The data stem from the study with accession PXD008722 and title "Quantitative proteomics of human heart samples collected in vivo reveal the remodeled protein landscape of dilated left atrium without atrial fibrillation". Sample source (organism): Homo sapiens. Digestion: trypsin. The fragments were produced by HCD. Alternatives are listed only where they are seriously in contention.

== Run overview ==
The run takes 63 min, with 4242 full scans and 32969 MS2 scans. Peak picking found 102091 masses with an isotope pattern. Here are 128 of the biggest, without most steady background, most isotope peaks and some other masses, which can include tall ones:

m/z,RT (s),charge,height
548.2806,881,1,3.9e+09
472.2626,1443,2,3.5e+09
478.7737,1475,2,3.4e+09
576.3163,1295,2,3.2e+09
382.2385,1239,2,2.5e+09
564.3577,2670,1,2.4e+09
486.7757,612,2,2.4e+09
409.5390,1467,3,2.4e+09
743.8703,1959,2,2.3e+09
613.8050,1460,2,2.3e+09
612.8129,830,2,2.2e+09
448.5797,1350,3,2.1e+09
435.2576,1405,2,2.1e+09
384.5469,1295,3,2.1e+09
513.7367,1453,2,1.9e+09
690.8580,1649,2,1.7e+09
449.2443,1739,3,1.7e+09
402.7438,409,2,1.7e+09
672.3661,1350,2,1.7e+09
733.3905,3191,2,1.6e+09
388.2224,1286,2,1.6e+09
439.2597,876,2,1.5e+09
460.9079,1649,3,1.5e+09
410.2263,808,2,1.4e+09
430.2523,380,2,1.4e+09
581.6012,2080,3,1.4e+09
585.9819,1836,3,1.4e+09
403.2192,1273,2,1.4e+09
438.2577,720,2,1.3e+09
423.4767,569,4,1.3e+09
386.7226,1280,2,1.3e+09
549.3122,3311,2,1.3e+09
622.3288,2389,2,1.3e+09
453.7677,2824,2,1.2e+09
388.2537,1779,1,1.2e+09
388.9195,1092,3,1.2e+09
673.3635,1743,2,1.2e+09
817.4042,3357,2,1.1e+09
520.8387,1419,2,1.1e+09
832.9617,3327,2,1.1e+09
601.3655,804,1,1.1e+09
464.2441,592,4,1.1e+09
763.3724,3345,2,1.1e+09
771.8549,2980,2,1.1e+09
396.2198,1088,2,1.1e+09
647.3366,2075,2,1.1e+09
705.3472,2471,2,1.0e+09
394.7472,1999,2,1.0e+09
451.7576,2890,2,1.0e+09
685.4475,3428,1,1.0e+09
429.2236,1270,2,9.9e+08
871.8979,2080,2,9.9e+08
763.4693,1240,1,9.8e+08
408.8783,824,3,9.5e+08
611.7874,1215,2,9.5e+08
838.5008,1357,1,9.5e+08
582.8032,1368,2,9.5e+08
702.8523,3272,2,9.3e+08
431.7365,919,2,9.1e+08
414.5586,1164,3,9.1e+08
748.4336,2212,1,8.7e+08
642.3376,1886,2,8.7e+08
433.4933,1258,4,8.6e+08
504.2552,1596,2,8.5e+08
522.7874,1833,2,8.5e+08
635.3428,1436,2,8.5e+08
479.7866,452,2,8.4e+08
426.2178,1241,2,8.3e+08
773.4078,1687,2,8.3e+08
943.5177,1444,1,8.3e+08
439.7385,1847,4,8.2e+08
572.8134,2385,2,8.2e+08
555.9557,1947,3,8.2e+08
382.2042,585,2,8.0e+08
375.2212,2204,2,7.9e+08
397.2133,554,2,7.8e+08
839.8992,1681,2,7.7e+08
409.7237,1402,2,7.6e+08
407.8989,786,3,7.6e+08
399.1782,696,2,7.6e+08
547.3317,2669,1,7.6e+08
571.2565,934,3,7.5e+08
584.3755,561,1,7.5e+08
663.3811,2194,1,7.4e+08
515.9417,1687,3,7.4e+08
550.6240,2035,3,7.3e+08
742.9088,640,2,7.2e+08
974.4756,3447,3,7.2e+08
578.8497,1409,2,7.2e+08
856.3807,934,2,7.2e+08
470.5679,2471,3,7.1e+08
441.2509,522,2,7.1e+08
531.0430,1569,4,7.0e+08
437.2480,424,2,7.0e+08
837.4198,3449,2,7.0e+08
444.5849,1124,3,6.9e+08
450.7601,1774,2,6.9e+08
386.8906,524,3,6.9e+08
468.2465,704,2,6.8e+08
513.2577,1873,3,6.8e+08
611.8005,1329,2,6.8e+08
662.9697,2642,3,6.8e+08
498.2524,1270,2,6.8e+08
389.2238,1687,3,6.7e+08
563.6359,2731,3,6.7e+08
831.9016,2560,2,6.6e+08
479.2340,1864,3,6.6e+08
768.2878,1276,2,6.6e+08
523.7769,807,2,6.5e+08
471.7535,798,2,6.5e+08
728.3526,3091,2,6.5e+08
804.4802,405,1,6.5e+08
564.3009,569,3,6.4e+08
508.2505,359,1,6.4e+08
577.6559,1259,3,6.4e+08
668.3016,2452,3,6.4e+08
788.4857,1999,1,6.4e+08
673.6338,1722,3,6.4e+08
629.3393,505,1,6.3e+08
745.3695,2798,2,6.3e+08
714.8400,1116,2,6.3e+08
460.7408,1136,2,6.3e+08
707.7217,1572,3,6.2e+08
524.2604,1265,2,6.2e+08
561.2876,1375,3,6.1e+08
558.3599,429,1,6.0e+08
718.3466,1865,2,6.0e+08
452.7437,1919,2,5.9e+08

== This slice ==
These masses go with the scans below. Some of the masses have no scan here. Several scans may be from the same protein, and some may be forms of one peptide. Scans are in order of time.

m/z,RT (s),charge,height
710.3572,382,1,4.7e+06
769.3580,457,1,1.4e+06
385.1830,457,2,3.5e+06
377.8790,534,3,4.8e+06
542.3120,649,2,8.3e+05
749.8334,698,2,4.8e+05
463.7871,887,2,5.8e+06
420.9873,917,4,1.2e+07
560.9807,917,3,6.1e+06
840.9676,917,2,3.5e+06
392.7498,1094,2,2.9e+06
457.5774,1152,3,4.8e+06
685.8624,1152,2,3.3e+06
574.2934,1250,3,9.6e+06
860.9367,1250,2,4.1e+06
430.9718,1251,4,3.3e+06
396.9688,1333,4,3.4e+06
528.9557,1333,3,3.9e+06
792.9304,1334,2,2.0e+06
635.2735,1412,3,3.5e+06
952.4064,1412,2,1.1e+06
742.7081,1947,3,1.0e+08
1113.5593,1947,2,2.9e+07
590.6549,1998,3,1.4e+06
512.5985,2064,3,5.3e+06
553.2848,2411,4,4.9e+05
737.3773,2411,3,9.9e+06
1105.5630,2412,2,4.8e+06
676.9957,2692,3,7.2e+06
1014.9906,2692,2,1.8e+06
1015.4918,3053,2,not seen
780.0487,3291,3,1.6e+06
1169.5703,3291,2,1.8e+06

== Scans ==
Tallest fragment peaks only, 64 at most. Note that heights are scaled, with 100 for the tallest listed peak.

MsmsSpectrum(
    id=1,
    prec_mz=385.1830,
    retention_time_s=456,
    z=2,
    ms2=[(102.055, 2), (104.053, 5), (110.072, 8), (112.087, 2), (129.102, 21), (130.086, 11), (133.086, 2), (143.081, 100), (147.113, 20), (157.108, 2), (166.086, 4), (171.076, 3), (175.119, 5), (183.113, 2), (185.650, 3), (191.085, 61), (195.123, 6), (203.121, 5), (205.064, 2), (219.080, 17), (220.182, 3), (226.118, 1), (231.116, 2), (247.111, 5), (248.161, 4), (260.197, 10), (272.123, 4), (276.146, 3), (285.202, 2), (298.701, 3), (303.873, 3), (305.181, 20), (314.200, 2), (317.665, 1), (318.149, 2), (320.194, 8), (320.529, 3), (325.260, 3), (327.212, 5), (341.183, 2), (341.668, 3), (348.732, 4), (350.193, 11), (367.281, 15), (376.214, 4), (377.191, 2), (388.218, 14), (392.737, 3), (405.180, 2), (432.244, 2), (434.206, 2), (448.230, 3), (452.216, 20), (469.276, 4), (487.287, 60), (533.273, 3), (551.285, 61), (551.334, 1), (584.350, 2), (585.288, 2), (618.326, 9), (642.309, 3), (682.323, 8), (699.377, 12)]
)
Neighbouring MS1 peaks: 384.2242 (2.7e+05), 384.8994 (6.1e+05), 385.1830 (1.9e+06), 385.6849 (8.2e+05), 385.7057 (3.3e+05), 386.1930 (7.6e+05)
Ion assignments: 551.29 y5; 191.09 a2; 487.29 y5-CH4SO; 129.10 y1-H2O; 452.22 y4; 305.18 y3; 147.11 y1; 219.08 b2; 388.22 y4-CH4SO; 130.09 y1-NH3; 618.33 y6-CH4SO; 682.32 y6; 104.05 imm. M; 248.16 y2; 276.15 y5²⁺; 533.27 y5-H2O; 341.67 y6²⁺; 434.21 y4-H2O; 405.18 internal VM(ox)GT; 318.15 b3
Putative peptide: SMVM(ox)GTK [99%]
Source protein: Perilipin-4 (PLIN4, Q96Q06)

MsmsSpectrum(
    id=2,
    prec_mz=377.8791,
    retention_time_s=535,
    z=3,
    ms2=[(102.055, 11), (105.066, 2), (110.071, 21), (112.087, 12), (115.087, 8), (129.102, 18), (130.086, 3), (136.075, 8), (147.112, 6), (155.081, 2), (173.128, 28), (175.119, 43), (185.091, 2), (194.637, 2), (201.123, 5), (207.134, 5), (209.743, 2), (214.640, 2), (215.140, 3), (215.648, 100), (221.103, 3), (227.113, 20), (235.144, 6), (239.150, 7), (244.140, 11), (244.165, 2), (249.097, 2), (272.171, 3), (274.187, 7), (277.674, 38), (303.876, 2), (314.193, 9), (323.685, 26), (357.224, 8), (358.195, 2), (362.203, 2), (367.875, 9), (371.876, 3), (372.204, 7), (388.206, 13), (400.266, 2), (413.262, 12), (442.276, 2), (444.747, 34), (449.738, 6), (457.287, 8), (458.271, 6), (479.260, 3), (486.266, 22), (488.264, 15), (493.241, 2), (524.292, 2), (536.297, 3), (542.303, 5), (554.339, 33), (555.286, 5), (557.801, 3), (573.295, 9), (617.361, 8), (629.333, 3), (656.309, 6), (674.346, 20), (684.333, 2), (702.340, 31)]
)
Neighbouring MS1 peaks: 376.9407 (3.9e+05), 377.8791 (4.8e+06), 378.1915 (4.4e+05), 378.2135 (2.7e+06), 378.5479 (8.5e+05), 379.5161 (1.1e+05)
Ion assignments: 215.65 y3²⁺; 175.12 y1; 444.75 y7²⁺; 702.34 b6; 323.69 y5²⁺; 486.27 b4; 674.35 a6; 227.11 b2-NH3; 388.21 y6²⁺; 413.26 y3-NH3; 112.09 imm. R-NH3; 244.14 b2; 102.06 imm. E; 573.30 b5; 314.19 y2-NH3; 357.22 b3; 372.20 p-NH3³⁺; 458.27 a4; 555.29 b5-H2O; 207.13 y3-NH3²⁺; 542.30 y4-NH3; 629.33 y5-NH3; 479.26 b8²⁺; 371.88 p-H2O³⁺; 684.33 b6-H2O
Putative peptide: SRIESEVRR [99%]
Source protein: Centromere/kinetochore protein zw10 homolog (ZW10, O43264)

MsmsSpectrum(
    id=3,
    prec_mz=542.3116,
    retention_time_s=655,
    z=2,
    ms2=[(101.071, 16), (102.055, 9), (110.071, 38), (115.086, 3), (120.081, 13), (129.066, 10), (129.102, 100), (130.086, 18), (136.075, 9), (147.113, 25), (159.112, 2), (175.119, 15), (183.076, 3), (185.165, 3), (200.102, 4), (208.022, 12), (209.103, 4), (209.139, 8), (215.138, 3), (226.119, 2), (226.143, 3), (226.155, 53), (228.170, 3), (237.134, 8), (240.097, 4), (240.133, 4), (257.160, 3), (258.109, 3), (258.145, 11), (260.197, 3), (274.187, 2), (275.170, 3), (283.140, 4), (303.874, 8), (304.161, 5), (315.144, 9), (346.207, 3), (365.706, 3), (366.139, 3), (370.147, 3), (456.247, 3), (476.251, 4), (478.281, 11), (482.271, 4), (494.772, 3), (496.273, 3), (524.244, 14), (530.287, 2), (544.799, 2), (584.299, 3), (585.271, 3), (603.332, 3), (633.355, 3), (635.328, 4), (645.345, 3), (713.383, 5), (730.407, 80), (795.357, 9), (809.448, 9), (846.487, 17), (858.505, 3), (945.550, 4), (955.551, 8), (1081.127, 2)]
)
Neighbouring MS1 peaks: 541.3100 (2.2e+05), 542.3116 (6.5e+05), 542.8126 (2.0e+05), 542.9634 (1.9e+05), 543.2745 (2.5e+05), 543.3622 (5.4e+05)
Ion assignments: 129.10 y1-H2O; 730.41 y7; 147.11 y1; 130.09 y1-NH3; 101.07 a2; 258.15 y2-NH3; 478.28 y9²⁺; 129.07 b2; 809.45 b9; 955.55 y9; 304.16 b7-H2O²⁺; 713.38 y7-NH3; 365.71 y7²⁺; 584.30 internal PSSLAQ; 633.36 y6; 858.51 y8; 346.21 y3; 275.17 y2; 456.25 internal PSSLA; 257.16 y2-H2O; 226.12 b3
Putative peptide: GAPKPSSLAQK [99%]
Source protein: Intermembrane lipid transfer protein VPS13D (VPS13D, Q5THJ4)

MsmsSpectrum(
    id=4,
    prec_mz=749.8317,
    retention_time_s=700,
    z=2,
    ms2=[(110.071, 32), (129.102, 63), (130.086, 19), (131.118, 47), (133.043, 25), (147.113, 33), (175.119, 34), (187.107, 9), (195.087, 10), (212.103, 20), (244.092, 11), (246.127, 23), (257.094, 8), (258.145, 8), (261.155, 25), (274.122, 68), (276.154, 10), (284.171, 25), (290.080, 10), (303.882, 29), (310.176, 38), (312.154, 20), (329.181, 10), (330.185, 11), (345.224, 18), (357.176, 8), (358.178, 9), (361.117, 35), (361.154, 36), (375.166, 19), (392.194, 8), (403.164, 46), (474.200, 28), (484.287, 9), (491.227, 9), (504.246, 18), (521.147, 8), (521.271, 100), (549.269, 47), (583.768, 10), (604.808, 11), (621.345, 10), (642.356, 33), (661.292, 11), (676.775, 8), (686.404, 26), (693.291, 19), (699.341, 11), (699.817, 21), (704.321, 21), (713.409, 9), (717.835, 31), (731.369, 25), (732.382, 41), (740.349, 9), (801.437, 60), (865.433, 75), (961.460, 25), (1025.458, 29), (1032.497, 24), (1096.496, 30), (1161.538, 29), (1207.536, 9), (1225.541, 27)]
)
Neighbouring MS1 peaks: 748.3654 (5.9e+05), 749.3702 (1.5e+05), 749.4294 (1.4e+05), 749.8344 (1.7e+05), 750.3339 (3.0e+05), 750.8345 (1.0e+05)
Ion assignments: 865.43 y7; 274.12 b2; 129.10 y1-H2O; 801.44 y7-CH4SO; 403.16 b3; 361.12 internal C(cam)EA; 147.11 y1; 110.07 imm. H; 717.84 p-CH4SO²⁺; 1096.50 y9; 1025.46 y8; 1161.54 y10-CH4SO; 474.20 b4; 1225.54 y10; 284.17 y2; 961.46 y8-CH4SO; 133.04 imm. C(cam); 1032.50 y9-CH4SO; 246.13 a2; 693.29 y11²⁺; 375.17 a3; 130.09 y1-NH3; 661.29 y11-CH4SO²⁺; 621.35 y5; 484.29 y4; 1207.54 y10-H2O; 676.78 b11²⁺; 521.15 internal C(cam)EAC(cam)
Putative peptide: LC(cam)EAC(cam)PM(ox)HSLHK [99%]
Source protein: TBC1 domain family member 4 (TBC1D4, O60343)

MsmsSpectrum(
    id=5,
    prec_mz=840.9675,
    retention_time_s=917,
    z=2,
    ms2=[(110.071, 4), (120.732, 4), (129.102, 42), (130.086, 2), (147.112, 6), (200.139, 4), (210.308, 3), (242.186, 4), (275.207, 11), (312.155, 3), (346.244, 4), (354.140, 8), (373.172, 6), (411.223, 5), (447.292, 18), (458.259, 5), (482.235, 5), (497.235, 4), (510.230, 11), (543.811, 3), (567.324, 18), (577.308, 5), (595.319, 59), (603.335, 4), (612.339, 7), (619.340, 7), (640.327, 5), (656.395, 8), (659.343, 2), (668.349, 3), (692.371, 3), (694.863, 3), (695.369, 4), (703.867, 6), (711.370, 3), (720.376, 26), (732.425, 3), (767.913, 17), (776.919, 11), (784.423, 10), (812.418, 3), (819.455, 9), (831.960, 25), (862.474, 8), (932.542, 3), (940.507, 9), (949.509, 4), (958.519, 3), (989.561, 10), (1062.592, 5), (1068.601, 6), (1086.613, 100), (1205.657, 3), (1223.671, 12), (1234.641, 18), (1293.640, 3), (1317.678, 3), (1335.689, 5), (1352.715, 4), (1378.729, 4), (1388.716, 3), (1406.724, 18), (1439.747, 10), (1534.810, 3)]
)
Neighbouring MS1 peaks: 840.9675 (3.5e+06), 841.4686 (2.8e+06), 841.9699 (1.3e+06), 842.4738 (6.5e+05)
Ion assignments: 1086.61 y11; 595.32 b5; 129.10 y1-H2O; 720.38 y14²⁺; 831.96 p-H2O²⁺; 1234.64 b12; 567.32 a5; 447.29 y4; 1406.72 b14; 767.91 b15²⁺; 1223.67 y12; 275.21 y2; 1439.75 y14; 784.42 y15²⁺; 989.56 y10; 819.46 y8; 862.47 b8; 354.14 internal SEH; 612.34 y12²⁺; 619.34 y6; 703.87 b14²⁺; 1068.60 y11-H2O; 373.17 internal SIGD; 147.11 y1; 1335.69 b13; 577.31 b5-H2O; 1062.59 b10; 482.24 internal KSEH; 458.26 b4; 110.07 imm. H; 200.14 internal AK; 695.37 b14-H2O²⁺ 13C; 1378.73 a14; 242.19 b2; 603.34 y12-H2O²⁺; 346.24 y3; 1352.72 y13; 949.51 b9; 732.43 y7; 692.37 b6; 711.37 y14-H2O²⁺; 1388.72 b14-H2O; 1534.81 b15; 1205.66 y12-H2O; 694.86 b14-H2O²⁺; 1317.68 b13-H2O; 668.35 b13²⁺; 543.81 y11²⁺; 932.54 y9; 130.09 y1-NH3; 659.34 b13-H2O²⁺
Putative peptide: IKSEHPGLSIGDTAKK [99%]
Source protein: High mobility group protein B2 (HMGB2, P26583)

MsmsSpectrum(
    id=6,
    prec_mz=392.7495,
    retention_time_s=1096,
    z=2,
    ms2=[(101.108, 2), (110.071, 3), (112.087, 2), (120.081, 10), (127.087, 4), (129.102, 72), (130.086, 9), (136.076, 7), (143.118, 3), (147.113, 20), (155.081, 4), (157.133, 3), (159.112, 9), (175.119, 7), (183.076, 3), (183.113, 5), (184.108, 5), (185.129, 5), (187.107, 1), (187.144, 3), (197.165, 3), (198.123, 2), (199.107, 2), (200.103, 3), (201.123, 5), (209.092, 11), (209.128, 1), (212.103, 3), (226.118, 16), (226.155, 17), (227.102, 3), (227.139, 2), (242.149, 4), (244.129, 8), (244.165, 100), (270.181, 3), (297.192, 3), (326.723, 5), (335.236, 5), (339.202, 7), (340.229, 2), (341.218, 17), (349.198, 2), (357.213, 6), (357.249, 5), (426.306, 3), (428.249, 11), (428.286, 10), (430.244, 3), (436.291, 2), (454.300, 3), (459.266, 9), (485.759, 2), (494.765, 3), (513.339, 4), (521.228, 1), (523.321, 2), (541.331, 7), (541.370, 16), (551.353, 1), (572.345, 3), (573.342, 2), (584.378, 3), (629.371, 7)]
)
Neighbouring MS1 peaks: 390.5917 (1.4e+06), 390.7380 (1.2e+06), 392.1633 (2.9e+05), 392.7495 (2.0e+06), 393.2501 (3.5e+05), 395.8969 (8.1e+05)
Ion assignments: 244.17 y2; 129.10 y1-H2O; 147.11 y1; 226.16 y2-H2O; 541.37 y5; 226.12 b2-H2O; 428.25 b4; 428.29 y4; 130.09 y1-NH3; 244.13 b2; 541.33 b5; 339.20 b3-H2O; 357.21 b3; 326.72 y6-NH3²⁺; 357.25 y3; 335.24 y6²⁺; 185.13 internal LA; 513.34 a5; 157.13 internal LA-CO; 426.31 internal KLAI; 227.10 b2-NH3; 101.11 imm. K; 227.14 y2-NH3; 523.32 b5-H2O
Putative peptide: DKLAIPK [99%]
Source protein: cGMP-inhibited 3',5'-cyclic phosphodiesterase 3A (PDE3A, Q14432)

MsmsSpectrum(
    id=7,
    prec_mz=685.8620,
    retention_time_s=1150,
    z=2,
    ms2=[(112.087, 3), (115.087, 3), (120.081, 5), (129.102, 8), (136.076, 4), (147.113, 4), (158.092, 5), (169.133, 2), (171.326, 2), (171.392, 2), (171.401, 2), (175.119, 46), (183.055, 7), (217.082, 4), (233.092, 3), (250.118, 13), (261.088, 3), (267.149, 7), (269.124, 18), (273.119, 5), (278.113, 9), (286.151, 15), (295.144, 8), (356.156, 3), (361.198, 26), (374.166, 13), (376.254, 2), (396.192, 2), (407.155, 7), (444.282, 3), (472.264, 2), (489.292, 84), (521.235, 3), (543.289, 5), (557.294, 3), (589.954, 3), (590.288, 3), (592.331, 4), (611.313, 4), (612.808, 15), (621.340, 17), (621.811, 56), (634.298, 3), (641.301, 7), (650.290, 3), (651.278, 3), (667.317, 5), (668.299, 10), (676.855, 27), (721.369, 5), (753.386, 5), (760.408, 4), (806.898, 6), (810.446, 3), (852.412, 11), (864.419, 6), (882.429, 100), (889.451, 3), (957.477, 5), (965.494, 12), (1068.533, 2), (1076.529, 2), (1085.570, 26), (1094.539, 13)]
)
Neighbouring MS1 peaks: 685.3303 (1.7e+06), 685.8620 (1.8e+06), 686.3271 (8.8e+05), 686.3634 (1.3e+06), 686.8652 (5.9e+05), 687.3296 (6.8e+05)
Ion assignments: 882.43 b8; 489.29 y3; 676.86 p-H2O²⁺; 1085.57 y9; 269.12 b2-NH3; 621.34 y10²⁺; 612.81 b10²⁺; 286.15 b2; 129.10 y1-H2O; 864.42 b8-H2O; 543.29 y9²⁺; 611.31 b5; 760.41 y6; 147.11 y1; 889.45 y7; 112.09 imm. R-NH3; 472.26 y3-NH3
Putative peptide: ERPVEVGDWRK [99%]
Source protein: Troponin I, slow skeletal muscle (TNNI1, P19237)

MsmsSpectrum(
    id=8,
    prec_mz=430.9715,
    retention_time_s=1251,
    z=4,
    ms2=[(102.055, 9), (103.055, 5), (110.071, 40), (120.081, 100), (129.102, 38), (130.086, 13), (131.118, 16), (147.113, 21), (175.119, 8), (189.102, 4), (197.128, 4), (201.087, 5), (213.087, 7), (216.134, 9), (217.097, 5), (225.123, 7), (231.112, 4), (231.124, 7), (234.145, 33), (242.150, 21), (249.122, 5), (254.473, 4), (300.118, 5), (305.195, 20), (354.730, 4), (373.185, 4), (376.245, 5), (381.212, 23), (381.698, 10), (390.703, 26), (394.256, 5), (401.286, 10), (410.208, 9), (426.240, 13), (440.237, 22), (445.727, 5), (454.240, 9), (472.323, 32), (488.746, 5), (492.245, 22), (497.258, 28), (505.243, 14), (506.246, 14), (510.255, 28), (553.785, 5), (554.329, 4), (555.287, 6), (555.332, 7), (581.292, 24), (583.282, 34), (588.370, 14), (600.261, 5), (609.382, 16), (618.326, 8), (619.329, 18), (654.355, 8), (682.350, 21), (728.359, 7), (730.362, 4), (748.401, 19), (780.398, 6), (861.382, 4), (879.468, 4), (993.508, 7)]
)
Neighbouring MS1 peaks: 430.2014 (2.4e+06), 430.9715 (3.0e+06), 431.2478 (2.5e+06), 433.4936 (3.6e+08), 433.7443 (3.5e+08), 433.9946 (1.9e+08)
Ion assignments: 120.08 imm. F; 110.07 imm. H; 129.10 b2²⁺; 234.15 y2; 510.26 y4; 497.26 b9²⁺; 390.70 b7²⁺; 581.29 y5; 381.21 y3; 440.24 b8²⁺; 492.25 y4-H2O; 147.11 y1; 506.25 y9-NH3²⁺; 130.09 y1-NH3; 381.70 b7-H2O²⁺; 102.06 imm. E; 216.13 y2-H2O; 728.36 y6; 213.09 internal PD; 993.51 b9; 780.40 b7; 488.75 b9-NH3²⁺; 600.26 internal PDSSVN; 201.09 internal AE; 376.25 b3-H2O; 394.26 b3; 300.12 internal PDS; 879.47 b8
Putative peptide: KKHPDSSVNFAEFSK [99%]
Source protein: High mobility group protein B2 (HMGB2, P26583)

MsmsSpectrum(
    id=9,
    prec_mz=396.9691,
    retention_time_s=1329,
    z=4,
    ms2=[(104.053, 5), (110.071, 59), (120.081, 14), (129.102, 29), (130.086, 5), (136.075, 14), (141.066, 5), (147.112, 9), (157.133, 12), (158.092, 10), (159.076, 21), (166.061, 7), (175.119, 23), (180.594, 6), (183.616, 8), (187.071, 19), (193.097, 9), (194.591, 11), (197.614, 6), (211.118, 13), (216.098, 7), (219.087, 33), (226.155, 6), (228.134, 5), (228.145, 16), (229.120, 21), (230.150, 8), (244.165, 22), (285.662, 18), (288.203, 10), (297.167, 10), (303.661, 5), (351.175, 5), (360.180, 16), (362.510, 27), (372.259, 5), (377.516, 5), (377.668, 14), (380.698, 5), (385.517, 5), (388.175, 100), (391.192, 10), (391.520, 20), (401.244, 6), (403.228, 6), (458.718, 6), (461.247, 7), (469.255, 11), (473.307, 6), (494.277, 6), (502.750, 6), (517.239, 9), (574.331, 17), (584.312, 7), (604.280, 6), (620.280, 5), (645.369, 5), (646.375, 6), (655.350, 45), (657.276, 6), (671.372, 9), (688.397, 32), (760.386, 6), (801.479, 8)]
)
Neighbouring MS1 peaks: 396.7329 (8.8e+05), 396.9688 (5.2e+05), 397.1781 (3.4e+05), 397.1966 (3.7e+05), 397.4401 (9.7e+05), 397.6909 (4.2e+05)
Ion assignments: 388.18 b3; 688.40 y6; 129.10 y1-H2O; 244.17 y2; 360.18 a3; 228.15 b2; 211.12 b2-NH3; 194.59 b3²⁺; 147.11 y1; 671.37 y6-NH3; 801.48 y7; 401.24 y7²⁺; 494.28 y9²⁺; 473.31 y4; 226.16 y2-H2O; 372.26 y3; 130.09 y1-NH3
Putative peptide: ARC(cam)PLDALNTTKPK [99%]
Source protein: 5'-AMP-activated protein kinase catalytic subunit alpha-2 (PRKAA2, P54646)

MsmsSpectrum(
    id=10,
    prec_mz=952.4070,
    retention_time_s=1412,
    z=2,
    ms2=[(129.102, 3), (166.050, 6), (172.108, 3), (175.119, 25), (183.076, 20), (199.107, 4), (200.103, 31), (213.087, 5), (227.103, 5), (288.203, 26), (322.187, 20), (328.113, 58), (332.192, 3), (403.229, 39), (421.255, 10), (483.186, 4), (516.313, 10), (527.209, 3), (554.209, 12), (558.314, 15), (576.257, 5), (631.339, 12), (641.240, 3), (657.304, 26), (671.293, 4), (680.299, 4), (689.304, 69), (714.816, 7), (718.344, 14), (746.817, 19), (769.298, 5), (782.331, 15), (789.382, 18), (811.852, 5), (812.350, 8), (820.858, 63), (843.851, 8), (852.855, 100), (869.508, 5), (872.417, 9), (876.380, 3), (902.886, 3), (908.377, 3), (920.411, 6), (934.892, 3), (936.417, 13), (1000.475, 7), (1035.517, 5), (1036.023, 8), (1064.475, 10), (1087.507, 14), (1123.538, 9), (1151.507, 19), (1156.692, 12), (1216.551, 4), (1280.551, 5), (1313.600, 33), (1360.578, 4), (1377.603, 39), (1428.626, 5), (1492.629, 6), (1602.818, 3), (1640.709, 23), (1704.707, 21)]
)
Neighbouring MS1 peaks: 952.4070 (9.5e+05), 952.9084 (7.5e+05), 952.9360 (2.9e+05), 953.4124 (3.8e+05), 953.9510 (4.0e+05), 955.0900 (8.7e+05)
Ion assignments: 852.86 y14²⁺; 689.30 y11²⁺; 820.86 y14-CH4SO²⁺; 328.11 internal PDD; 1377.60 y11; 1313.60 y11-CH4SO; 200.10 b2; 657.30 y11-CH4SO²⁺; 175.12 y1; 1640.71 y14-CH4SO; 1704.71 y14; 183.08 b2-NH3; 322.19 y2; 1151.51 y9; 746.82 y12²⁺; 789.38 y6; 558.31 y4; 1087.51 y9-CH4SO; 718.34 y5; 936.42 y7; 554.21 internal PDDPE; 1064.48 y8; 421.26 y3; 872.42 y7-CH4SO; 843.85 y14-H2O²⁺; 714.82 y12-CH4SO²⁺; 1000.48 y8-CH4SO; 1492.63 y12; 920.41 p-CH4SO²⁺; 213.09 internal PD; 576.26 y9²⁺; 1280.55 y10; 227.10 internal PE; 1428.63 y12-CH4SO; 199.11 internal PE-CO; 1216.55 y10-CH4SO; 1360.58 y11-NH3; 680.30 y11-H2O²⁺; 908.38 y15-NH3²⁺; 527.21 b5; 172.11 a2; 641.24 internal PDDPES
Putative peptide: AQPDDPESQM(ox)AC(cam)HVFR [99%]
Source protein: TBC1 domain family member 4 (TBC1D4, O60343)

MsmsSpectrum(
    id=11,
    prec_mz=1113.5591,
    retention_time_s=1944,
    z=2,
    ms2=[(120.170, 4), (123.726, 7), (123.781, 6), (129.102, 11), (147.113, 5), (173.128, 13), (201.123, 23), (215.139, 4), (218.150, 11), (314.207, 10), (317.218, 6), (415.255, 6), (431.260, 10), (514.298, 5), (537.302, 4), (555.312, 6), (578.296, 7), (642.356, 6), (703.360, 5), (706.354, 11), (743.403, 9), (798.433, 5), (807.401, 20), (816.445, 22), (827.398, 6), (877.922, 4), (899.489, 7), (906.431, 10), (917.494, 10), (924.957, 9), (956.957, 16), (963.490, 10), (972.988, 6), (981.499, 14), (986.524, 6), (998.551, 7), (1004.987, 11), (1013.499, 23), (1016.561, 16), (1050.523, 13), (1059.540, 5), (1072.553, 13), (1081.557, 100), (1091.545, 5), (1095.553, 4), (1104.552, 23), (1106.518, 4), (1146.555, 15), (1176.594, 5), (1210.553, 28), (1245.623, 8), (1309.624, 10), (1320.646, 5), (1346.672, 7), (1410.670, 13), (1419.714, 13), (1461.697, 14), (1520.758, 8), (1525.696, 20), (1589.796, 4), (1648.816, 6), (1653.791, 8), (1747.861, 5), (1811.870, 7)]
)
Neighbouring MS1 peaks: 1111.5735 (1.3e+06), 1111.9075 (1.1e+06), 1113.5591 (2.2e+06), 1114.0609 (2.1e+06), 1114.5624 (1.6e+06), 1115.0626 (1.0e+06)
Ion assignments: 1081.56 p-CH4SO²⁺; 1210.55 y12; 1104.55 p-H2O²⁺; 201.12 b2; 1013.50 y20²⁺; 816.45 b8; 807.40 y8; 1525.70 y15; 1016.56 b10; 956.96 y19²⁺; 1146.56 y12-CH4SO; 981.50 y20-CH4SO²⁺; 1461.70 y15-CH4SO; 173.13 a2; 1419.71 b14; 1050.52 y11; 1410.67 y14; 129.10 y1-H2O; 706.35 y7; 1004.99 b20²⁺; 218.15 y2; 314.21 b3; 963.49 y10; 917.49 b9; 1309.62 y13; 431.26 y4; 906.43 y18²⁺; 924.96 y19-CH4SO²⁺; 743.40 y8-CH4SO; 1520.76 b15; 1245.62 b12-H2O; 1653.79 y16; 899.49 b9-H2O; 578.30 y5; 1811.87 y18; 1346.67 y14-CH4SO; 998.55 b10-H2O; 555.31 b6-H2O; 415.26 b4; 642.36 y7-CH4SO; 827.40 y16²⁺; 317.22 y3; 986.52 y11-CH4SO; 1648.82 b17; 514.30 y5-CH4SO; 798.43 b8-H2O; 147.11 y1; 1747.86 y18-CH4SO; 1176.59 b11; 1320.65 b13; 1589.80 y16-CH4SO; 215.14 internal LT; 877.92 y17²⁺
Putative peptide: TVLTGTKDTVC(cam)SGVTGAM(ox)NVAK [99%]
Source protein: Perilipin-4 (PLIN4, Q96Q06)

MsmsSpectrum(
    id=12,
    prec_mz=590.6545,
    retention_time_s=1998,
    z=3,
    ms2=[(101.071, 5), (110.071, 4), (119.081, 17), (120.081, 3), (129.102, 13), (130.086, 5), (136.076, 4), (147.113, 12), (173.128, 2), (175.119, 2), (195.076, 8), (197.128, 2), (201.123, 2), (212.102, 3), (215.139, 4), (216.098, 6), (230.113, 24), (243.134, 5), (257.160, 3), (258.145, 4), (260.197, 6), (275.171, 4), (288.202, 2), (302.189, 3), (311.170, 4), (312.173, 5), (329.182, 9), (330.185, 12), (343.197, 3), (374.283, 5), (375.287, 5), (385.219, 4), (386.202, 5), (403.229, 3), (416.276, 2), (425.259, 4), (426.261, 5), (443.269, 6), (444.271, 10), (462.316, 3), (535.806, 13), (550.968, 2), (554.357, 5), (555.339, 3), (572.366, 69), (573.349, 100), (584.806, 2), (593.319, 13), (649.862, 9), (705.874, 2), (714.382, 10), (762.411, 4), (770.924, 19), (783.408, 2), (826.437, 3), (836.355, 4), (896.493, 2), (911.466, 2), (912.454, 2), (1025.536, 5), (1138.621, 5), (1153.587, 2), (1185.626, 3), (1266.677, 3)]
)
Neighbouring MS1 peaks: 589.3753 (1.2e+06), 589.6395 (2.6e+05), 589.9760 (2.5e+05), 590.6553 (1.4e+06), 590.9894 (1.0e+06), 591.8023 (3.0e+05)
Ion assignments: 230.11 b2; 770.92 y13²⁺; 593.32 y10²⁺; 129.10 y1-H2O; 535.81 y9²⁺; 147.11 y1; 714.38 y12²⁺; 649.86 y11²⁺; 101.07 imm. Q; 130.09 y1-NH3; 386.20 y3-NH3; 762.41 y13-NH3²⁺; 258.15 y2-NH3; 275.17 y2; 385.22 y3-H2O; 212.10 b2-H2O; 403.23 y3; 343.20 b3; 257.16 y2-H2O; 826.44 y14-NH3²⁺; 1185.63 y10; 705.87 y12-NH3²⁺; 584.81 y10-NH3²⁺
Putative peptide: TQLEIN(deam)GRNNLIQQK [95%]
Source protein: Muscleblind-like protein 1 (MBNL1, Q9NR56) (or a close relative)

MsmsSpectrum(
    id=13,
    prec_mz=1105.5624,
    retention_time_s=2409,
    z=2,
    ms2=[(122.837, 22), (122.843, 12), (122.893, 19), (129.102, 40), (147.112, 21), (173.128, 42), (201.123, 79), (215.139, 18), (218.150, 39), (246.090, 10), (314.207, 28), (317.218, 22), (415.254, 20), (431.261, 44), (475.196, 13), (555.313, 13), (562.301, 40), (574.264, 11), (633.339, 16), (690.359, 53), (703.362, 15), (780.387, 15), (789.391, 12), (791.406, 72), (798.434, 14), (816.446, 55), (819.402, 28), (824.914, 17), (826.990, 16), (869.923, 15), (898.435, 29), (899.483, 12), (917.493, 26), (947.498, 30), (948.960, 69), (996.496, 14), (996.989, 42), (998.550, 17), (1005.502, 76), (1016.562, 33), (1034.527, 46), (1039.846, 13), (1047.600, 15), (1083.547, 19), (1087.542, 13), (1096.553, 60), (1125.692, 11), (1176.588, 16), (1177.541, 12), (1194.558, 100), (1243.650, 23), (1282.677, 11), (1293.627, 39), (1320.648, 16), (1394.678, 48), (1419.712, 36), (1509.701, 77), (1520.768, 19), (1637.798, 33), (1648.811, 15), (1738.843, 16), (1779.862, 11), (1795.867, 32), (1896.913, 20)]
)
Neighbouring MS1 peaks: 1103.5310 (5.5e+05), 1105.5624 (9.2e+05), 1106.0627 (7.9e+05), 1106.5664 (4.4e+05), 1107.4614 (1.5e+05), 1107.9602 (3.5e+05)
Against scan 11, this peptide measures about 15.99 Da lighter. Recurring here: that scan's b13, b14, b15, b17, y1, y2, y3 and y4. Shifted by that mass, divided by the ion's charge: that scan's b20²⁺ to 996.99, y5 to 562.30, y7 to 690.36, y8 to 791.41, y10 to 947.50.
Ion assignments: 1194.56 y12; 201.12 b2; 1509.70 y15; 1005.50 y20²⁺; 791.41 y8; 948.96 y19²⁺; 1096.55 p-H2O²⁺; 816.45 b8; 690.36 y7; 1394.68 y14; 1034.53 y11; 431.26 y4; 173.13 a2; 996.99 b20²⁺; 129.10 y1-H2O; 562.30 y5; 218.15 y2; 1293.63 y13; 1419.71 b14; 1637.80 y16; 1016.56 b10; 1795.87 y18; 947.50 y10; 898.44 y18²⁺; 314.21 b3; 819.40 y16²⁺; 917.49 b9; 317.22 y3; 147.11 y1; 415.25 b4; 1896.91 y19; 1520.77 b15; 215.14 internal LT; 998.55 b10-H2O; 824.91 b17²⁺; 1320.65 b13; 1176.59 b11; 1738.84 y17; 633.34 y6; 1648.81 b17; 869.92 y17²⁺; 780.39 b16-H2O²⁺; 798.43 b8-H2O; 996.50 y20-H2O²⁺; 555.31 b6-H2O; 899.48 b9-H2O; 789.39 b16²⁺; 1177.54 y12-NH3; 1779.86 b18; 246.09 internal MN
Putative peptide: TVLTGTKDTVC(cam)SGVTGAMNVAK [99%]
Source protein: Perilipin-4 (PLIN4, Q96Q06)

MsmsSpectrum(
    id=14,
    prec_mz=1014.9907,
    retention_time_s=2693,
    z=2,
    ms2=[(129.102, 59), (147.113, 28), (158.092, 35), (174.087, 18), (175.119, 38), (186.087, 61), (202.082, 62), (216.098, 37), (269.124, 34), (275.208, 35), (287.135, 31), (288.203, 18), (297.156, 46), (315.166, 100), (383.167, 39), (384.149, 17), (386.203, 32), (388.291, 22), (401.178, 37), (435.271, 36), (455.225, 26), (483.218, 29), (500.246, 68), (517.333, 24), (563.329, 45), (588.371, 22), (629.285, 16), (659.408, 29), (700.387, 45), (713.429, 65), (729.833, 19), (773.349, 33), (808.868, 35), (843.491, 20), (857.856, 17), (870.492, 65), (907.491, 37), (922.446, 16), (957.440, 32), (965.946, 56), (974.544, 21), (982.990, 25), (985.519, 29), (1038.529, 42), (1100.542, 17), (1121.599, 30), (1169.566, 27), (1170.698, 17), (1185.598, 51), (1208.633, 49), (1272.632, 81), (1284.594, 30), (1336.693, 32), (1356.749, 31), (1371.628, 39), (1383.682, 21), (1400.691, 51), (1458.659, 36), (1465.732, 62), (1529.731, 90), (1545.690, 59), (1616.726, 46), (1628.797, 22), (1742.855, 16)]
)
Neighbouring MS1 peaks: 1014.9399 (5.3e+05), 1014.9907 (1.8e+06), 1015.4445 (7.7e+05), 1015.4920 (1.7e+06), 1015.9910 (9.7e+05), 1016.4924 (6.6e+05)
Ion assignments: 315.17 internal TNV; 1529.73 y13; 1272.63 y11; 500.25 b5; 1465.73 y13-CH4SO; 186.09 b2; 129.10 y1-H2O; 1400.69 y12; 1185.60 y10; 1208.63 y11-CH4SO; 297.16 internal TNV-H2O; 1038.53 y9; 383.17 b4-H2O; 401.18 b4; 907.49 y8; 158.09 a2; 275.21 y2; 269.12 b3-H2O; 386.20 internal ATNV; 1336.69 y12-CH4SO; 287.14 b3; 1121.60 y10-CH4SO; 659.41 y6; 483.22 b5-NH3; 147.11 y1; 982.99 p-CH4SO²⁺; 517.33 y4; 1628.80 y14; 588.37 y5; 388.29 y3; 843.49 y8-CH4SO; 384.15 b4-NH3; 629.29 b6; 1742.86 y15; 922.45 y16²⁺
Putative peptide: NATNVEQSFMTM(ox)AAEIKK [98%]
Source protein: Ras-related protein Rab-1A (RAB1A, P62820)

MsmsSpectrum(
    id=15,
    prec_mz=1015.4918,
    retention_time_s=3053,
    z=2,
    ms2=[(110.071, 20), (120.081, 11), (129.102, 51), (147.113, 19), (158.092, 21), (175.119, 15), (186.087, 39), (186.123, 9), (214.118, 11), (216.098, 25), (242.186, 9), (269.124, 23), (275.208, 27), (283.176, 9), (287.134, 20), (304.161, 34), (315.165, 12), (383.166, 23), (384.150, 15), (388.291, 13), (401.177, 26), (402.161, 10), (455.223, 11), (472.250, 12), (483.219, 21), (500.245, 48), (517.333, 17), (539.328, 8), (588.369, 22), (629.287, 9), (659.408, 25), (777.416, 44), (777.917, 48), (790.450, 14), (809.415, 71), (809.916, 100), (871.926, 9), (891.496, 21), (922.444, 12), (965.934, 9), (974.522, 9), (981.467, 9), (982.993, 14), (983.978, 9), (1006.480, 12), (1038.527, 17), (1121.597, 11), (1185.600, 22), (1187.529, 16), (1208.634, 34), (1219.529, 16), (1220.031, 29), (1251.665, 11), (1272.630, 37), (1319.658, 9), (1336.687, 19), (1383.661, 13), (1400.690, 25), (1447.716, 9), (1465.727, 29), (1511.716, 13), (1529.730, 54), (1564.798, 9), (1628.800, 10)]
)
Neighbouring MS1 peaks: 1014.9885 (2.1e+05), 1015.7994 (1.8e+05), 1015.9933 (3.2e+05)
Ion assignments: 1529.73 y13; 129.10 y1-H2O; 500.25 b5; 186.09 b2; 1272.63 y11; 1208.63 y11-CH4SO; 1465.73 y13-CH4SO; 275.21 y2; 401.18 b4; 659.41 y6; 216.10 internal TN; 1400.69 y12; 269.12 b3-H2O; 383.17 b4-H2O; 1185.60 y10; 588.37 y5; 158.09 a2; 891.50 y8; 483.22 b5-NH3; 287.13 b3; 1336.69 y12-CH4SO; 147.11 y1; 517.33 y4; 1038.53 y9; 384.15 b4-NH3; 790.45 y7; 982.99 p-CH4SO²⁺; 388.29 y3; 1511.72 y13-H2O; 1383.66 y12-NH3; 922.44 y16²⁺; 1006.48 p-NH3²⁺; 472.25 a5; 315.17 internal TNV; 120.08 imm. F; 214.12 internal NV; 1121.60 y10-CH4SO; 1628.80 y14; 871.93 y15²⁺; 186.12 internal NV-CO; 629.29 b6; 242.19 internal IK; 1564.80 y14-CH4SO
Putative peptide: NATNVEQSFM(ox)TMAAEIKK with an M+1 precursor [99%]
Source protein: Ras-related protein Rab-1A (RAB1A, P62820)

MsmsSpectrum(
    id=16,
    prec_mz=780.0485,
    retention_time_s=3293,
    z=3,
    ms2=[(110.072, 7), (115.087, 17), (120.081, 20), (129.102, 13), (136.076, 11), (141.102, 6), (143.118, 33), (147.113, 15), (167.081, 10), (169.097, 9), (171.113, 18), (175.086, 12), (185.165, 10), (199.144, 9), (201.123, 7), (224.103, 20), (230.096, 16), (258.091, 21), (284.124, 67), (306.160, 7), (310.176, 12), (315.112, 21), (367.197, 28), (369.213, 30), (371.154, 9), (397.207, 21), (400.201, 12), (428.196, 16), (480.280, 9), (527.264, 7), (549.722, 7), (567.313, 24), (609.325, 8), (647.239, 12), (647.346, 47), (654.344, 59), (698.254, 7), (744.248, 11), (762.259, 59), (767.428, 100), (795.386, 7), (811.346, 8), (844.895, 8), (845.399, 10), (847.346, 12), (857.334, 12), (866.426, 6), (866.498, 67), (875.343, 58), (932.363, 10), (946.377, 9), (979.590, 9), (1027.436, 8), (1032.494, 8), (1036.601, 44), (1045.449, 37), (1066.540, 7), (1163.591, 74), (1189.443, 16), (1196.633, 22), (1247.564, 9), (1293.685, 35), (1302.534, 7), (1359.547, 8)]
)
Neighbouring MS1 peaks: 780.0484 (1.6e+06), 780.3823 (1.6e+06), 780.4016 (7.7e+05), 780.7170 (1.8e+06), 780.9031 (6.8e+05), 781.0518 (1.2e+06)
Ion assignments: 767.43 y7; 866.50 y8; 654.34 y6; 647.35 y12²⁺; 1036.60 y10; 1045.45 b10; 1293.69 y12; 143.12 a2; 369.21 b4; 367.20 y3; 567.31 y5; 1196.63 y11; 315.11 internal PC(cam)G; 258.09 internal PC(cam); 171.11 b2; 428.20 internal LPC(cam)G; 230.10 internal PC(cam)-CO; 147.11 y1; 129.10 y1-H2O; 310.18 y2; 136.08 imm. Y; 932.36 b9; 371.15 internal PTGD; 480.28 y4; 979.59 y9; 1027.44 b10-H2O; 1359.55 b13; 1302.53 b12; 201.12 internal LS; 527.26 internal PC(cam)GLV
Putative peptide: AVPTGDM(ox)EDLPC(cam)GLVLSSIGYK [99%]
Source protein: NADPH:adrenodoxin oxidoreductase, mitochondrial (FDXR, P22570)

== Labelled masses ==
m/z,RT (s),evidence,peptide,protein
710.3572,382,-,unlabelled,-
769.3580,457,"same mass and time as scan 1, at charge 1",SMVM(ox)GTK,PLIN4
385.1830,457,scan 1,SMVM(ox)GTK,PLIN4
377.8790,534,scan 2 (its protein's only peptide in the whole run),SRIESEVRR,ZW10 (rests on one peptide)
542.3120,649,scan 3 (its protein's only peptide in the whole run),GAPKPSSLAQK,VPS13D (rests on one peptide)
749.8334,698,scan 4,LC(cam)EAC(cam)PM(ox)HSLHK,TBC1D4
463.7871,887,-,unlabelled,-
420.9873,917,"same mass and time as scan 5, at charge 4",IKSEHPGLSIGDTAKK,HMGB2
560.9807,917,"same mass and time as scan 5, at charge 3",IKSEHPGLSIGDTAKK,HMGB2
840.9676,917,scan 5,IKSEHPGLSIGDTAKK,HMGB2
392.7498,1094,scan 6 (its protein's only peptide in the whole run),DKLAIPK,PDE3A (rests on one peptide)
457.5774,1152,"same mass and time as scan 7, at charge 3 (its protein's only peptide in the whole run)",ERPVEVGDWRK,TNNI1 (rests on one peptide)
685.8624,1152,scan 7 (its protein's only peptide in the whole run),ERPVEVGDWRK,TNNI1 (rests on one peptide)
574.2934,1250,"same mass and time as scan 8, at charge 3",KKHPDSSVNFAEFSK,HMGB2
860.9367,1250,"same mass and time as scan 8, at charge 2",KKHPDSSVNFAEFSK,HMGB2
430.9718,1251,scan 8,KKHPDSSVNFAEFSK,HMGB2
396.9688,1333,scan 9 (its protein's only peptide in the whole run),ARC(cam)PLDALNTTKPK,PRKAA2 (rests on one peptide)
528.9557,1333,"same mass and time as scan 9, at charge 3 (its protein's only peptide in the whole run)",ARC(cam)PLDALNTTKPK,PRKAA2 (rests on one peptide)
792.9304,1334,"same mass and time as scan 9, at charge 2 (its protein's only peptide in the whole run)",ARC(cam)PLDALNTTKPK,PRKAA2 (rests on one peptide)
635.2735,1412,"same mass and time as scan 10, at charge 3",AQPDDPESQM(ox)AC(cam)HVFR,TBC1D4
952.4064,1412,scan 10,AQPDDPESQM(ox)AC(cam)HVFR,TBC1D4
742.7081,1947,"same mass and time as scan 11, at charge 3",TVLTGTKDTVC(cam)SGVTGAM(ox)NVAK,PLIN4
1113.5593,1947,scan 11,TVLTGTKDTVC(cam)SGVTGAM(ox)NVAK,PLIN4
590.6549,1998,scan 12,TQLEIN(deam)GRNNLIQQK,MBNL1 (or a close relative)
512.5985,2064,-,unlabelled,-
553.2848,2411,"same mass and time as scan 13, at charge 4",TVLTGTKDTVC(cam)SGVTGAMNVAK,PLIN4
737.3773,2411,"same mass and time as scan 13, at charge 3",TVLTGTKDTVC(cam)SGVTGAMNVAK,PLIN4
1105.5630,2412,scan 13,TVLTGTKDTVC(cam)SGVTGAMNVAK,PLIN4
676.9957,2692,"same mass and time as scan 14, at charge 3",NATNVEQSFMTM(ox)AAEIKK,RAB1A
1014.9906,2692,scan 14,NATNVEQSFMTM(ox)AAEIKK,RAB1A
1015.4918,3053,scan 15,NATNVEQSFM(ox)TMAAEIKK with an M+1 precursor,RAB1A
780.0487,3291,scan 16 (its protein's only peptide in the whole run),AVPTGDM(ox)EDLPC(cam)GLVLSSIGYK,FDXR (rests on one peptide)
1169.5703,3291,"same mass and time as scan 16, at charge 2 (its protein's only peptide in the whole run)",AVPTGDM(ox)EDLPC(cam)GLVLSSIGYK,FDXR (rests on one peptide)

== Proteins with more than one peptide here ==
- Scans 1, 11 and 13: 2 peptides of Perilipin-4 (PLIN4, Q96Q06). These scans cover residues 262-283 and 394-400 of its 1371 residues.
- Scans 4 and 10: 2 peptides of TBC1 domain family member 4 (TBC1D4, O60343). These scans cover residues 145-160 and 452-463 of its 1298 residues.
- Scans 5 and 8: 2 peptides of High mobility group protein B2 (HMGB2, P26583). These scans cover residues 29-43 and 113-128 of its 209 residues.